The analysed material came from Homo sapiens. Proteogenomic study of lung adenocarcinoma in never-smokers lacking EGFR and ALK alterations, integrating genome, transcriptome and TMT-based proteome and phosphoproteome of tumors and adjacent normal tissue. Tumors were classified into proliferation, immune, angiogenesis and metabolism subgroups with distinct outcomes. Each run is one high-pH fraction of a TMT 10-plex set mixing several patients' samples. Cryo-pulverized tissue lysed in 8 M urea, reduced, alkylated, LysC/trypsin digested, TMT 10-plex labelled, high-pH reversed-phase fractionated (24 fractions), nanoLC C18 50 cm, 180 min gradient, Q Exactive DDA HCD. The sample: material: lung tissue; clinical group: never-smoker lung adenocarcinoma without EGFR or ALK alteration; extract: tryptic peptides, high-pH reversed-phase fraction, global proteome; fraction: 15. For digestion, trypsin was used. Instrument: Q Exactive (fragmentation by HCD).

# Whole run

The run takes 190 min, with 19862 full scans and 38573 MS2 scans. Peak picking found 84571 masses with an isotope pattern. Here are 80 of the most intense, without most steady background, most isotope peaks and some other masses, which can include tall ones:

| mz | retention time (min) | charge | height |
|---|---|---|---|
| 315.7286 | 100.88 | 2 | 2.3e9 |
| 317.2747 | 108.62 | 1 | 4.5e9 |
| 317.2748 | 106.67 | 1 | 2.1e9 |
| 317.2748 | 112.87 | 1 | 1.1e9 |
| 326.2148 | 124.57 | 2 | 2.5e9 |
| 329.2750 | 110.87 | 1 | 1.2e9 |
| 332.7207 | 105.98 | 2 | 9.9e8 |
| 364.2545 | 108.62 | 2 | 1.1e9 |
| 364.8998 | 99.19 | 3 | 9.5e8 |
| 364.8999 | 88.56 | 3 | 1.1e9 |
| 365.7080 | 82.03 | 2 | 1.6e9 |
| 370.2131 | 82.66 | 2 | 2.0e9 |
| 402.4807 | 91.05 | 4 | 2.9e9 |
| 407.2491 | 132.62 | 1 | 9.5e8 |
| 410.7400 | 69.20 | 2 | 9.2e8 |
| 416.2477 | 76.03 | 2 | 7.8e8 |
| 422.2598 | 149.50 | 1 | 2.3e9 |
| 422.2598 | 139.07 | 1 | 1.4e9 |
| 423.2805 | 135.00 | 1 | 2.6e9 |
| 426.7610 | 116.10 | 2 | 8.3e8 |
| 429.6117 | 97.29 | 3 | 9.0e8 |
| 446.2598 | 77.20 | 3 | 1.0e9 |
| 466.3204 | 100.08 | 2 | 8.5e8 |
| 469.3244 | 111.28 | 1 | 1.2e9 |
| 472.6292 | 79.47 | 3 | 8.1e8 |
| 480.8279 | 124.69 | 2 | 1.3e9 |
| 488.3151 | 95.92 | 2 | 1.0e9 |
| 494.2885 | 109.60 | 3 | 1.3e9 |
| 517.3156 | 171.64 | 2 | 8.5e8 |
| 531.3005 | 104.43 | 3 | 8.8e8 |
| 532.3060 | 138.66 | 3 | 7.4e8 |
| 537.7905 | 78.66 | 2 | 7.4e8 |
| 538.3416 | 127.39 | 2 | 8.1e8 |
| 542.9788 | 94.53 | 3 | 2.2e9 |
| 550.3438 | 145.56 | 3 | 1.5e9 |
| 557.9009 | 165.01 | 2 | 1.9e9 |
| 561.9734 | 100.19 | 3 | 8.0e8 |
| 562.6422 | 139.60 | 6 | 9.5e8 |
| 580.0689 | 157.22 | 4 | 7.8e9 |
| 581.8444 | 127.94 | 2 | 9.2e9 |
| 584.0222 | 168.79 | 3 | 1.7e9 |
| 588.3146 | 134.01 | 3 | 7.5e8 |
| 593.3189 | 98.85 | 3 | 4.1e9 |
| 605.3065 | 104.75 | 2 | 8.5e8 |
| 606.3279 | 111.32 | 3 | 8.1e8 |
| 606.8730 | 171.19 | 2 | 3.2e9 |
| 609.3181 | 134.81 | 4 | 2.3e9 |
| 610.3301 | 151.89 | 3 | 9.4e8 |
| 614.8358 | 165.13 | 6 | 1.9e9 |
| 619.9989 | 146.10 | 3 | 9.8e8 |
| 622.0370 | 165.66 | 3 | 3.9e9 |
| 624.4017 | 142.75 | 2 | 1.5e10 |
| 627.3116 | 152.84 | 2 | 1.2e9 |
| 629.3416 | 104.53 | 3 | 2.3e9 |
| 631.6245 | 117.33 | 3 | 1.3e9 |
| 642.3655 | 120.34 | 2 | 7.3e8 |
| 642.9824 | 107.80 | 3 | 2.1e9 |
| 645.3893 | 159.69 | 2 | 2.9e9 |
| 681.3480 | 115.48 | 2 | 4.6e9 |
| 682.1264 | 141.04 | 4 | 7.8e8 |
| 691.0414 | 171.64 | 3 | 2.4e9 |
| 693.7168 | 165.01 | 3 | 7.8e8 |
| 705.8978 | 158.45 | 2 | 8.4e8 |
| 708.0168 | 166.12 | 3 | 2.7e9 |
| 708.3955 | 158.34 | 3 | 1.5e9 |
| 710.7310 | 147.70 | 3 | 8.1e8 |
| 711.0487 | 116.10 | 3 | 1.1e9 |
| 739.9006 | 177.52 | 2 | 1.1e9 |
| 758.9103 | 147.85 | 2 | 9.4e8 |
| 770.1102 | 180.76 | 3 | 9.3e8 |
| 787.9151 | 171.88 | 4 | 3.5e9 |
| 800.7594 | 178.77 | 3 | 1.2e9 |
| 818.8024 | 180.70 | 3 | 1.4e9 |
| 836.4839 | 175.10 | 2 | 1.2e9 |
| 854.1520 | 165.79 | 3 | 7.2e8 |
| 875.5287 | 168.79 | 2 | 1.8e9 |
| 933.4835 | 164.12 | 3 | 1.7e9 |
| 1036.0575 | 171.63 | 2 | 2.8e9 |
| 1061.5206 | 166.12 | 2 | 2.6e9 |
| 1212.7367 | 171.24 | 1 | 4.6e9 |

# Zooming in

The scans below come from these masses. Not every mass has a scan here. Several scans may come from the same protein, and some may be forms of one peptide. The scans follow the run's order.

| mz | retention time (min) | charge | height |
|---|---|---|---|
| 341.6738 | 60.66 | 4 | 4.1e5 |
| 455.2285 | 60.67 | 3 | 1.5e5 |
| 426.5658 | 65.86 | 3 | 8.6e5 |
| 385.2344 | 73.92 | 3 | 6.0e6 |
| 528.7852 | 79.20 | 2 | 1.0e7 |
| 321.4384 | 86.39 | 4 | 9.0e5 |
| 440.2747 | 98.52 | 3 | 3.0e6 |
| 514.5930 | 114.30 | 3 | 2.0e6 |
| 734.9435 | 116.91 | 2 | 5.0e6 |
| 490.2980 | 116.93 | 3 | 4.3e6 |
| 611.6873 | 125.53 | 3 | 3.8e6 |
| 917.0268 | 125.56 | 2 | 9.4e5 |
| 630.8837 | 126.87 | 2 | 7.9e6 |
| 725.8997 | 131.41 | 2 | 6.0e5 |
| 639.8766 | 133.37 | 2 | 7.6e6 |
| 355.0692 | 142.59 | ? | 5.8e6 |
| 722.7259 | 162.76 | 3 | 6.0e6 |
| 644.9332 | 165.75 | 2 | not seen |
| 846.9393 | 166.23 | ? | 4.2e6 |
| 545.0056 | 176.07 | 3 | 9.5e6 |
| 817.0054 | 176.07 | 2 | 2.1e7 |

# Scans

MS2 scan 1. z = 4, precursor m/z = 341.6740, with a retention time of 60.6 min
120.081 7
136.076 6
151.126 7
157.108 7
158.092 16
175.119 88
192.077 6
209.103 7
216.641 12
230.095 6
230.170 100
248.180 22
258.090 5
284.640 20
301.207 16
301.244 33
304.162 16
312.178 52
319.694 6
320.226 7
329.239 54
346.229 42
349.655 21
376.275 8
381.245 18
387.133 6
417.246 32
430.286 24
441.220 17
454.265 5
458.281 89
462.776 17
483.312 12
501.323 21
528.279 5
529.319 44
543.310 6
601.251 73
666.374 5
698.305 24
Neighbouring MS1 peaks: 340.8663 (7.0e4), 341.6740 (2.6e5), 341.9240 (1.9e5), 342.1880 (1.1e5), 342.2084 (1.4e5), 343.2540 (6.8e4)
Putative peptide: (+229.16)-VEAHPC(+57.02)EHR
Confidence in the match: 99%
Source protein: von Willebrand factor A domain-containing protein 2 (VWA2, Q5GFL6)
Marked peaks:
175.119 → y1
312.178 → y2
441.220 → y3
601.251 → y4
698.305 → y5
349.655 → y5^2+
329.239 → b1
458.281 → b2
529.319 → b3
666.374 → b4
157.108 → y1-H2O
158.092 → y1-NH3
301.244 → a1
430.286 → a2
501.323 → a3
209.103 → int. AH
230.095 → int. PC(+57.02)-CO
258.090 → int. PC(+57.02)
387.133 → int. PC(+57.02)E
230.170 → intact tag

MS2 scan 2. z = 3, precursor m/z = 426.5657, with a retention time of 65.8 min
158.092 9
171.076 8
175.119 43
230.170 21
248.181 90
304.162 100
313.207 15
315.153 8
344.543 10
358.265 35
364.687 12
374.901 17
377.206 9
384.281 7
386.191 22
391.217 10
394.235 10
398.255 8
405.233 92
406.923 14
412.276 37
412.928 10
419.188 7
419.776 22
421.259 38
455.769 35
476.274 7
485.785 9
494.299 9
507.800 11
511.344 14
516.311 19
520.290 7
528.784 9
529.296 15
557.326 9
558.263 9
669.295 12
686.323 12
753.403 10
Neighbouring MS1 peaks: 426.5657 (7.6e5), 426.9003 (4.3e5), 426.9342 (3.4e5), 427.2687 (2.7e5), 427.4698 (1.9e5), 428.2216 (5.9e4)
Putative peptide: (+229.16)-M(+15.99)VVQRDER
Confidence in the match: 99%
Source protein: Tight junction protein 1 (TJP1, Q07157)
Marked peaks:
175.119 → y1
304.162 → y2
419.188 → y3
377.206 → b1
476.274 → b2
158.092 → y1-NH3
558.263 → y4-NH3
686.323 → y5-NH3
412.276 → b2-CH4SO
511.344 → b3-CH4SO
405.233 → parent-CH4SO^3+
230.170 → intact tag

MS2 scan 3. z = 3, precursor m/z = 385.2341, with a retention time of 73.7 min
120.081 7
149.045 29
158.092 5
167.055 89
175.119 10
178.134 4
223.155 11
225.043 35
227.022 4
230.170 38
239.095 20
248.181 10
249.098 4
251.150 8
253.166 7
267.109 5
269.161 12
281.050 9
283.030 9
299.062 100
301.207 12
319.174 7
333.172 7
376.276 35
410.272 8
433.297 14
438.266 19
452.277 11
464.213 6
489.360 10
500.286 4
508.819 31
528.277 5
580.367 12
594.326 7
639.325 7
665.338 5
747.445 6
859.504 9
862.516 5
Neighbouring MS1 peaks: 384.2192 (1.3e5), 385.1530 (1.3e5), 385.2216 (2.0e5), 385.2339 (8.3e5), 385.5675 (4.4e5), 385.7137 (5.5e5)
Putative peptide: HLREELK(+229.16)
Confidence in the match: 99%
Source protein: Golgin subfamily B member 1 (GOLGB1, Q14789)
Marked peaks:
376.276 → y1
489.360 → y2
747.445 → y4
452.277 → y5^2+
508.819 → y6^2+
251.150 → b2
665.338 → b5
333.172 → b5^2+
223.155 → a2
230.170 → intact tag

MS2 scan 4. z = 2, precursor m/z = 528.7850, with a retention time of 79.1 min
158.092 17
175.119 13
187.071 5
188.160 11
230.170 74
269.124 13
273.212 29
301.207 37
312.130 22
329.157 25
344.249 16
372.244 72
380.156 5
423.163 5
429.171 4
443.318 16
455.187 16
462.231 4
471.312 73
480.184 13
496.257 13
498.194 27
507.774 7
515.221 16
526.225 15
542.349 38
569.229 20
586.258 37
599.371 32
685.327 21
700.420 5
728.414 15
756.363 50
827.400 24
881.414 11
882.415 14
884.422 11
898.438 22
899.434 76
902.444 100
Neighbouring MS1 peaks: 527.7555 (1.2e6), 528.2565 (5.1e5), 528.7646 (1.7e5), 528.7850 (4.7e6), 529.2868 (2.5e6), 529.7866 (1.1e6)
Putative peptide: (+229.16)-AAVAGED(-18.01)GR
Confidence in the match: 85%
Alternative assignments: other (prob. 15%)
Source protein: Heterogeneous nuclear ribonucleoproteins C1/C2 (HNRNPC, P07910) (or a close relative)
Marked peaks:
175.119 → y1
329.157 → y3
515.221 → y5
586.258 → y6
685.327 → y7
756.363 → y8
301.207 → b1
372.244 → b2
471.312 → b3
542.349 → b4
599.371 → b5
728.414 → b6
158.092 → y1-NH3
312.130 → y3-NH3
498.194 → y5-NH3
569.229 → y6-NH3
273.212 → a1
344.249 → a2
443.318 → a3
700.420 → a6
187.071 → int. GE
230.170 → intact tag

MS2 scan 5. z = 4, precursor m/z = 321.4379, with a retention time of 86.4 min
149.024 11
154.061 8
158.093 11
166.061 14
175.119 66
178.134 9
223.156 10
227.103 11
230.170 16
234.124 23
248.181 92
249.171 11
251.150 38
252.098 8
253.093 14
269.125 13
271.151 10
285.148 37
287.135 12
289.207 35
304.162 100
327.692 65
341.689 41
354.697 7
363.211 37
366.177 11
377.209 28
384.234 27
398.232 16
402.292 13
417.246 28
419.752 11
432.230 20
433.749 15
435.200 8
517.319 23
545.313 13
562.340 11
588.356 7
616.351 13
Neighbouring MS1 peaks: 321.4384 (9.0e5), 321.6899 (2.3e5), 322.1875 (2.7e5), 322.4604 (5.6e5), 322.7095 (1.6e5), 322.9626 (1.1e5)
Putative peptide: (+229.16)-LHDSLAIER
Confidence in the match: 99%
Source protein: Signal peptidase complex subunit 2 (SPCS2, Q15005)
Marked peaks:
175.119 → y1
304.162 → y2
417.246 → y3
341.689 → b4^2+
398.232 → b5^2+
433.749 → b6^2+
158.093 → y1-NH3
287.135 → y2-NH3
230.170 → intact tag

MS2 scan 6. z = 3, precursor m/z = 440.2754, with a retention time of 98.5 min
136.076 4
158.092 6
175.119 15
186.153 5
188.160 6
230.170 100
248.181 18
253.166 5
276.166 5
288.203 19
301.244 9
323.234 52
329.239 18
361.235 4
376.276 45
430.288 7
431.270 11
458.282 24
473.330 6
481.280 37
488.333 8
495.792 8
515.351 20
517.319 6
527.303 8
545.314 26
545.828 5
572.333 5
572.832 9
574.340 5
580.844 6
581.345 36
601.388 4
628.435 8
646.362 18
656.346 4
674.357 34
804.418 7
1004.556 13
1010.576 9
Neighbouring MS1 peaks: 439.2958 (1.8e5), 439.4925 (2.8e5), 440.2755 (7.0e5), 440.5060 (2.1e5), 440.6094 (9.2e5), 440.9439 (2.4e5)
Putative peptide: (+229.16)-VESEIRK(+229.16)
Confidence in the match: 99%
Source protein: Golgin subfamily B member 1 (GOLGB1, Q14789)
Marked peaks:
376.276 → y1
323.234 → y3^2+
431.270 → y5^2+
495.792 → y6^2+
329.239 → b1
458.282 → b2
545.314 → b3
674.357 → b4
515.351 → y2-NH3
628.435 → y3-NH3
527.303 → b3-H2O
656.346 → b4-H2O
301.244 → a1
430.288 → a2
517.319 → a3
646.362 → a4
230.170 → intact tag

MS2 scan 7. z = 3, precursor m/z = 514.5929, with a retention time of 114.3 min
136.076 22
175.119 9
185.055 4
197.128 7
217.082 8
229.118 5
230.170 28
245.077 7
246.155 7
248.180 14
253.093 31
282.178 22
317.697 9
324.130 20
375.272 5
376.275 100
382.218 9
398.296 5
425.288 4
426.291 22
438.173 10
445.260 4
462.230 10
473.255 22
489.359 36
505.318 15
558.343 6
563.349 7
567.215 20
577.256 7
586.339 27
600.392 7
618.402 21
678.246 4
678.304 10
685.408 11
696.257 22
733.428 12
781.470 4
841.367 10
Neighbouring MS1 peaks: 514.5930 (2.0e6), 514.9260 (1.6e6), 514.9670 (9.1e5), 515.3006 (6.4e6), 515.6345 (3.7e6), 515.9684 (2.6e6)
Putative peptide: DHANEELDELK(+229.16)
Confidence in the match: 99%
Source protein: Golgin subfamily B member 1 (GOLGB1, Q14789)
Marked peaks:
376.275 → y1
489.359 → y2
618.402 → y3
733.428 → y4
253.093 → b2
324.130 → b3
438.173 → b4
567.215 → b5
696.257 → b6
600.392 → y3-H2O
678.246 → b6-H2O
217.082 → int. DE-CO
229.118 → int. LD
245.077 → int. DE
230.170 → intact tag

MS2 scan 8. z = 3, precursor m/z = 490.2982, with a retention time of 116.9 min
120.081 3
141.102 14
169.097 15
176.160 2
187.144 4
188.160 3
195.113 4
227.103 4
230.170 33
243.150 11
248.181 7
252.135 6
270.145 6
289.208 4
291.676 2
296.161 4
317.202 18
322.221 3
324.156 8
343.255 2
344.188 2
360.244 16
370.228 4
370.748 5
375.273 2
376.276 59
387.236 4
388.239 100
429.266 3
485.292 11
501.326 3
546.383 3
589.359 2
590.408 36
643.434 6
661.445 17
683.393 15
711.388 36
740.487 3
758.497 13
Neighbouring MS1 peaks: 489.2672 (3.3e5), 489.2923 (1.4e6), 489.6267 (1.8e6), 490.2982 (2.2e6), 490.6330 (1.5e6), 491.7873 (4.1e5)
Putative peptide: (+229.16)-SAPPEPATLK(+229.16)
Confidence in the match: 99%
Source protein: Calpastatin (CAST, P20810)
Marked peaks:
376.276 → y1
590.408 → y3
661.445 → y4
758.497 → y5
317.202 → b1
388.239 → b2
485.292 → b3
711.388 → b5
643.434 → y4-H2O
322.221 → y4-H2O^2+
740.487 → y5-H2O
370.748 → y5-H2O^2+
370.228 → b2-H2O
289.208 → a1
360.244 → a2
683.393 → a5
141.102 → int. AP-CO
169.097 → int. AP
195.113 → int. PP
227.103 → int. PE
252.135 → int. PAT-H2O
270.145 → int. PAT
324.156 → int. PPE
230.170 → intact tag

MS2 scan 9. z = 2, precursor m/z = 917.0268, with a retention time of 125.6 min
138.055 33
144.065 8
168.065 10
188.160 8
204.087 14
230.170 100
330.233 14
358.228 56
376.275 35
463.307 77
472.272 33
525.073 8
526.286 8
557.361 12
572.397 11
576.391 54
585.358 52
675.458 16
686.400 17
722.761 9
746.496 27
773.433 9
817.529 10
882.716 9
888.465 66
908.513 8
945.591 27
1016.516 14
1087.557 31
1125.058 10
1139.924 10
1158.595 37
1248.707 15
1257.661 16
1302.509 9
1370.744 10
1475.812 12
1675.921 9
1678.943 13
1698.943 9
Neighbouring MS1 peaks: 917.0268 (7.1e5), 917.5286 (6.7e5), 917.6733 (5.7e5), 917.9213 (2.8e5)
Putative peptide: (+229.16)-QGGITSDQAAVISK(+229.16)
Confidence in the match: 99%
Source protein: COMM domain-containing protein 1 (COMMD1, Q8N668)
Marked peaks:
376.275 → y1
463.307 → y2
576.391 → y3
675.458 → y4
746.496 → y5
817.529 → y6
945.591 → y7
1248.707 → y10
1475.812 → y13
358.228 → b1
472.272 → b3
585.358 → b4
686.400 → b5
773.433 → b6
888.465 → b7
1016.516 → b8
1087.557 → b9
1158.595 → b10
1257.661 → b11
1370.744 → b12
330.233 → a1
557.361 → a4
908.513 → parent-NH3^2+
230.170 → intact tag

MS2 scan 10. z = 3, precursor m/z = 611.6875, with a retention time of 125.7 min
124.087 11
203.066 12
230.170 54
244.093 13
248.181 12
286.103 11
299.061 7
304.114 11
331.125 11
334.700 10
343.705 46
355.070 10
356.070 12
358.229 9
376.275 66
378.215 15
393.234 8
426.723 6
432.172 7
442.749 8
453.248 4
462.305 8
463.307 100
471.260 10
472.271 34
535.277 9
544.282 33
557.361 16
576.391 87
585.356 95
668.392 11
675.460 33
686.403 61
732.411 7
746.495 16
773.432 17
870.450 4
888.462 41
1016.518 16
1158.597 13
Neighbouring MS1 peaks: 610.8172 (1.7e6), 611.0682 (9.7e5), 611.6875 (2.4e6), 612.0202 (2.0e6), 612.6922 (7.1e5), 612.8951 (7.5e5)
Same neutral mass as scan 9, at another charge and at about the same time. Shared peaks include that scan's b7, b8, b10, y1, y2, y3, y4 and y5.
Putative peptide: (+229.16)-QGGITSDQAAVISK(+229.16)
Confidence in the match: 99%
Source protein: COMM domain-containing protein 1 (COMMD1, Q8N668)
Marked peaks:
376.275 → y1
463.307 → y2
576.391 → y3
675.460 → y4
746.495 → y5
358.229 → b1
472.271 → b3
585.356 → b4
686.403 → b5
773.432 → b6
888.462 → b7
1016.518 → b8
1158.597 → b10
668.392 → b5-H2O
870.450 → b7-H2O
557.361 → a4
203.066 → int. SD
244.093 → int. DQ
286.103 → int. TSD-H2O
304.114 → int. TSD
331.125 → int. SDQ
432.172 → int. TSDQ
230.170 → intact tag

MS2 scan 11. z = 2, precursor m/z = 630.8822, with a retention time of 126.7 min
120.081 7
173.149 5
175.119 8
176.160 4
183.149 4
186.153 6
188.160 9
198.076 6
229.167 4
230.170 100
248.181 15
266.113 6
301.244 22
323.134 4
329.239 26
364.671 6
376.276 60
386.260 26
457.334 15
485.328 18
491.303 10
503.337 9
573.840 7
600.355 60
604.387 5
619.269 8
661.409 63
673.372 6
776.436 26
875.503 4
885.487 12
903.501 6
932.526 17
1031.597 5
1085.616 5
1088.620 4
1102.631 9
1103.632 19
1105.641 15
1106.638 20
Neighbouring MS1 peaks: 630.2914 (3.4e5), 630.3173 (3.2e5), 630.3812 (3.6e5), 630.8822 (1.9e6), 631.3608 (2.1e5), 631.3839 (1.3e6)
Putative peptide: (+229.16)-VGVN(+0.98)GLDK(+229.16)
Confidence in the match: 99%
Source protein: Osteoclast-stimulating factor 1 (OSTF1, Q92882)
Marked peaks:
376.276 → y1
491.303 → y2
604.387 → y3
661.409 → y4
776.436 → y5
875.503 → y6
932.526 → y7
329.239 → b1
386.260 → b2
485.328 → b3
600.355 → b4
885.487 → b7
301.244 → a1
457.334 → a3
230.170 → intact tag

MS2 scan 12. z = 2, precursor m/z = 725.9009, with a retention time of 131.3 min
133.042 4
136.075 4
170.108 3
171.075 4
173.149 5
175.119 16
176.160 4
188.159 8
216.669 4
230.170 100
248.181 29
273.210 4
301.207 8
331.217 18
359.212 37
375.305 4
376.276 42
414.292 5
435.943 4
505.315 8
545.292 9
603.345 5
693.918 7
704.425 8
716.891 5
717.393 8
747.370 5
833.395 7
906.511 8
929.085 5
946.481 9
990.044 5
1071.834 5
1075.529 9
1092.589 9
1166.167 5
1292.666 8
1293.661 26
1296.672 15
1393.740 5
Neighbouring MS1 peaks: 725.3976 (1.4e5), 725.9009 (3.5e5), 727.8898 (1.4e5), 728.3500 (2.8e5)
Putative peptide: (+229.16)-EWSNSLEK(+229.16)
Confidence in the match: 95%
Source protein: TNF receptor-associated factor 3 (TRAF3, Q13114)
Marked peaks:
376.276 → y1
505.315 → y2
906.511 → y6
1092.589 → y7
359.212 → b1
545.292 → b2
833.395 → b5
946.481 → b6
1075.529 → b7
331.217 → a1
716.891 → parent-H2O^2+
717.393 → parent-NH3^2+
230.170 → intact tag

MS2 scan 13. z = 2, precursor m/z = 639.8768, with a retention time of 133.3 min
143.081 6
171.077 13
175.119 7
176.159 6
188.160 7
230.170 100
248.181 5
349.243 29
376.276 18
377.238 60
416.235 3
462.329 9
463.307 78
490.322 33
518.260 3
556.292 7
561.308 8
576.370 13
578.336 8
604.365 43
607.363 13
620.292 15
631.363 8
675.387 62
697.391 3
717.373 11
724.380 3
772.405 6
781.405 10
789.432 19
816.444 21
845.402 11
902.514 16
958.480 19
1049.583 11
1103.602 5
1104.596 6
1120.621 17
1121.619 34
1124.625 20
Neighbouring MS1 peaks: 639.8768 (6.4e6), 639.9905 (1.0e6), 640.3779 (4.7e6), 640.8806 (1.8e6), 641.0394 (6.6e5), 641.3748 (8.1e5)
Putative peptide: (+229.16)-FLNPDSK(+229.16)
Confidence in the match: 99%
Source protein: Tight junction protein 1 (TJP1, Q07157)
Marked peaks:
376.276 → y1
463.307 → y2
578.336 → y3
675.387 → y4
789.432 → y5
902.514 → y6
377.238 → b1
490.322 → b2
604.365 → b3
816.444 → b5
561.308 → y3-NH3
772.405 → y5-NH3
349.243 → a1
462.329 → a2
576.370 → a3
631.363 → parent-NH3^2+
230.170 → intact tag

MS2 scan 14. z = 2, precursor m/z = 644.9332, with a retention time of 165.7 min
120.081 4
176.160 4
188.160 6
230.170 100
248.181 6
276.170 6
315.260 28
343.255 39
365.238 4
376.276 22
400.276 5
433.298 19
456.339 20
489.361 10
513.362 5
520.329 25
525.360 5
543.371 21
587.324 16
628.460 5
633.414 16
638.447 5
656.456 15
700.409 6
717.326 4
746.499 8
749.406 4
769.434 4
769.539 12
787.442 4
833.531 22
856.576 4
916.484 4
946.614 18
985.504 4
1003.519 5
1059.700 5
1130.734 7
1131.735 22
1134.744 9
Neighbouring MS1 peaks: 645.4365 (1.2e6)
Putative peptide: (+229.16)-IISLLSGK(+229.16)
Confidence in the match: 99%
Source protein: Golgin subfamily B member 1 (GOLGB1, Q14789)
Marked peaks:
376.276 → y1
433.298 → y2
520.329 → y3
633.414 → y4
746.499 → y5
833.531 → y6
946.614 → y7
343.255 → b1
456.339 → b2
543.371 → b3
656.456 → b4
769.539 → b5
856.576 → b6
365.238 → y5-NH3^2+
525.360 → b3-H2O
638.447 → b4-H2O
315.260 → a1
628.460 → a4
230.170 → intact tag

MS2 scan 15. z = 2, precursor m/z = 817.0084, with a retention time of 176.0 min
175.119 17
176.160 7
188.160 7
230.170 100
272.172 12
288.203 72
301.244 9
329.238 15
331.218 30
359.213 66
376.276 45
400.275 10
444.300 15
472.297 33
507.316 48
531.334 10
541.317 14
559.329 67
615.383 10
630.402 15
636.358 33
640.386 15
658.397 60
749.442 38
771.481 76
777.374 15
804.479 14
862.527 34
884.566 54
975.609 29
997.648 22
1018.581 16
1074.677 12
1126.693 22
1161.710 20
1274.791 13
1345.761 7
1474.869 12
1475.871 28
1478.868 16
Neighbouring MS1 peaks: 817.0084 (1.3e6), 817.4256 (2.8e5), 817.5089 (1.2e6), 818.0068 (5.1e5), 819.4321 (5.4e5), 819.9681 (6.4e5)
Putative peptide: (+229.16)-ELSVLLLEMK(+229.16)
Confidence in the match: 90%
Source protein: Golgin subfamily B member 1 (GOLGB1, Q14789)
Marked peaks:
376.276 → y1
507.316 → y2
636.358 → y3
749.442 → y4
862.527 → y5
975.609 → y6
1074.677 → y7
1161.710 → y8
1274.791 → y9
359.213 → b1
472.297 → b2
559.329 → b3
658.397 → b4
771.481 → b5
884.566 → b6
997.648 → b7
1126.693 → b8
541.317 → b3-H2O
640.386 → b4-H2O
331.218 → a1
444.300 → a2
531.334 → a3
630.402 → a4
230.170 → intact tag

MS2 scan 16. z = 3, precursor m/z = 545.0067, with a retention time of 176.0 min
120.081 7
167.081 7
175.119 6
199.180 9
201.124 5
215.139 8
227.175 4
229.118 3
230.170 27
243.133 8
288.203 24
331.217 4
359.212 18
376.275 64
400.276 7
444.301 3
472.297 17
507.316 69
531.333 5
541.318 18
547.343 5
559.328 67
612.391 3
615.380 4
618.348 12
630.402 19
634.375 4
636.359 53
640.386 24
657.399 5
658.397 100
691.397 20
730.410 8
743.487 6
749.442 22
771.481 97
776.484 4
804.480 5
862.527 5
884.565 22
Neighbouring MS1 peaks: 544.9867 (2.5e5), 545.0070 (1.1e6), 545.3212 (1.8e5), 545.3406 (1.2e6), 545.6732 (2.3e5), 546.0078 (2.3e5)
Same neutral mass as scan 15, at another charge and at about the same time. Shared peaks include scan 15's b4, b5, b6, y1, y2, y3, y4 and y5.
Putative peptide: (+229.16)-ELSVLLLEMK(+229.16)
Confidence in the match: 99%
Source protein: Golgin subfamily B member 1 (GOLGB1, Q14789)
Marked peaks:
376.275 → y1
507.316 → y2
636.359 → y3
749.442 → y4
862.527 → y5
359.212 → b1
472.297 → b2
559.328 → b3
658.397 → b4
771.481 → b5
884.565 → b6
618.348 → y3-H2O
541.318 → b3-H2O
640.386 → b4-H2O
331.217 → a1
444.301 → a2
531.333 → a3
630.402 → a4
743.487 → a5
199.180 → int. LL-CO
201.124 → int. LS
215.139 → int. LE-CO
227.175 → int. LL
243.133 → int. LE
230.170 → intact tag

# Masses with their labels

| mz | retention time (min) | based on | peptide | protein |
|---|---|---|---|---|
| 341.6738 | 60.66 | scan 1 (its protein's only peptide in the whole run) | (+229.16)-VEAHPC(+57.02)EHR | VWA2 (rests on one peptide) |
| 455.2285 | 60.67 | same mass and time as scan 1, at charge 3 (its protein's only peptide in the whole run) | (+229.16)-VEAHPC(+57.02)EHR | VWA2 (rests on one peptide) |
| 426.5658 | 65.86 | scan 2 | (+229.16)-M(+15.99)VVQRDER | TJP1 |
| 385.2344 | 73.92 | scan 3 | HLREELK(+229.16) | GOLGB1 |
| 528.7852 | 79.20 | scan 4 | (+229.16)-AAVAGED(-18.01)GR | HNRNPC (or a close relative) |
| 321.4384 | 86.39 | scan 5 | (+229.16)-LHDSLAIER | SPCS2 |
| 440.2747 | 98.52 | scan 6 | (+229.16)-VESEIRK(+229.16) | GOLGB1 |
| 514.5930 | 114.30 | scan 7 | DHANEELDELK(+229.16) | GOLGB1 |
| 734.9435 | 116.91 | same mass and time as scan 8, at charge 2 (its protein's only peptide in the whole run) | (+229.16)-SAPPEPATLK(+229.16) | CAST (rests on one peptide) |
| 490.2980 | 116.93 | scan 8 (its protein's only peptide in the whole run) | (+229.16)-SAPPEPATLK(+229.16) | CAST (rests on one peptide) |
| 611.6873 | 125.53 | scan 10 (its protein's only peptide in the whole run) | (+229.16)-QGGITSDQAAVISK(+229.16) | COMMD1 (rests on one peptide) |
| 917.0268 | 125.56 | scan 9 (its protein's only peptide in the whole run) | (+229.16)-QGGITSDQAAVISK(+229.16) | COMMD1 (rests on one peptide) |
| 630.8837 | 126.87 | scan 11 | (+229.16)-VGVN(+0.98)GLDK(+229.16) | OSTF1 |
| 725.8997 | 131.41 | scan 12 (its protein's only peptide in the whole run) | (+229.16)-EWSNSLEK(+229.16) | TRAF3 (rests on one peptide) |
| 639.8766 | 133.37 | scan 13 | (+229.16)-FLNPDSK(+229.16) | TJP1 |
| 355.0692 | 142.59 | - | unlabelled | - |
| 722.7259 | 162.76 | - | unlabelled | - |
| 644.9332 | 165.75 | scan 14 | (+229.16)-IISLLSGK(+229.16) | GOLGB1 |
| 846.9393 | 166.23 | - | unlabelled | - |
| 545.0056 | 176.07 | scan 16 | (+229.16)-ELSVLLLEMK(+229.16) | GOLGB1 |
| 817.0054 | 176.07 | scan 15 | (+229.16)-ELSVLLLEMK(+229.16) | GOLGB1 |

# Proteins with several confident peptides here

- Scans 2 and 13: 2 peptides of Tight junction protein 1 (TJP1, Q07157). These scans cover residues 258-265 and 727-733 of its 1748 residues.
- Scans 3, 6, 7, 14, 15 and 16: 5 peptides of Golgin subfamily B member 1 (GOLGB1, Q14789). These scans cover residues 558-567, 1200-1206, 1982-1988, 2384-2391 and 2748-2758 of its 3259 residues.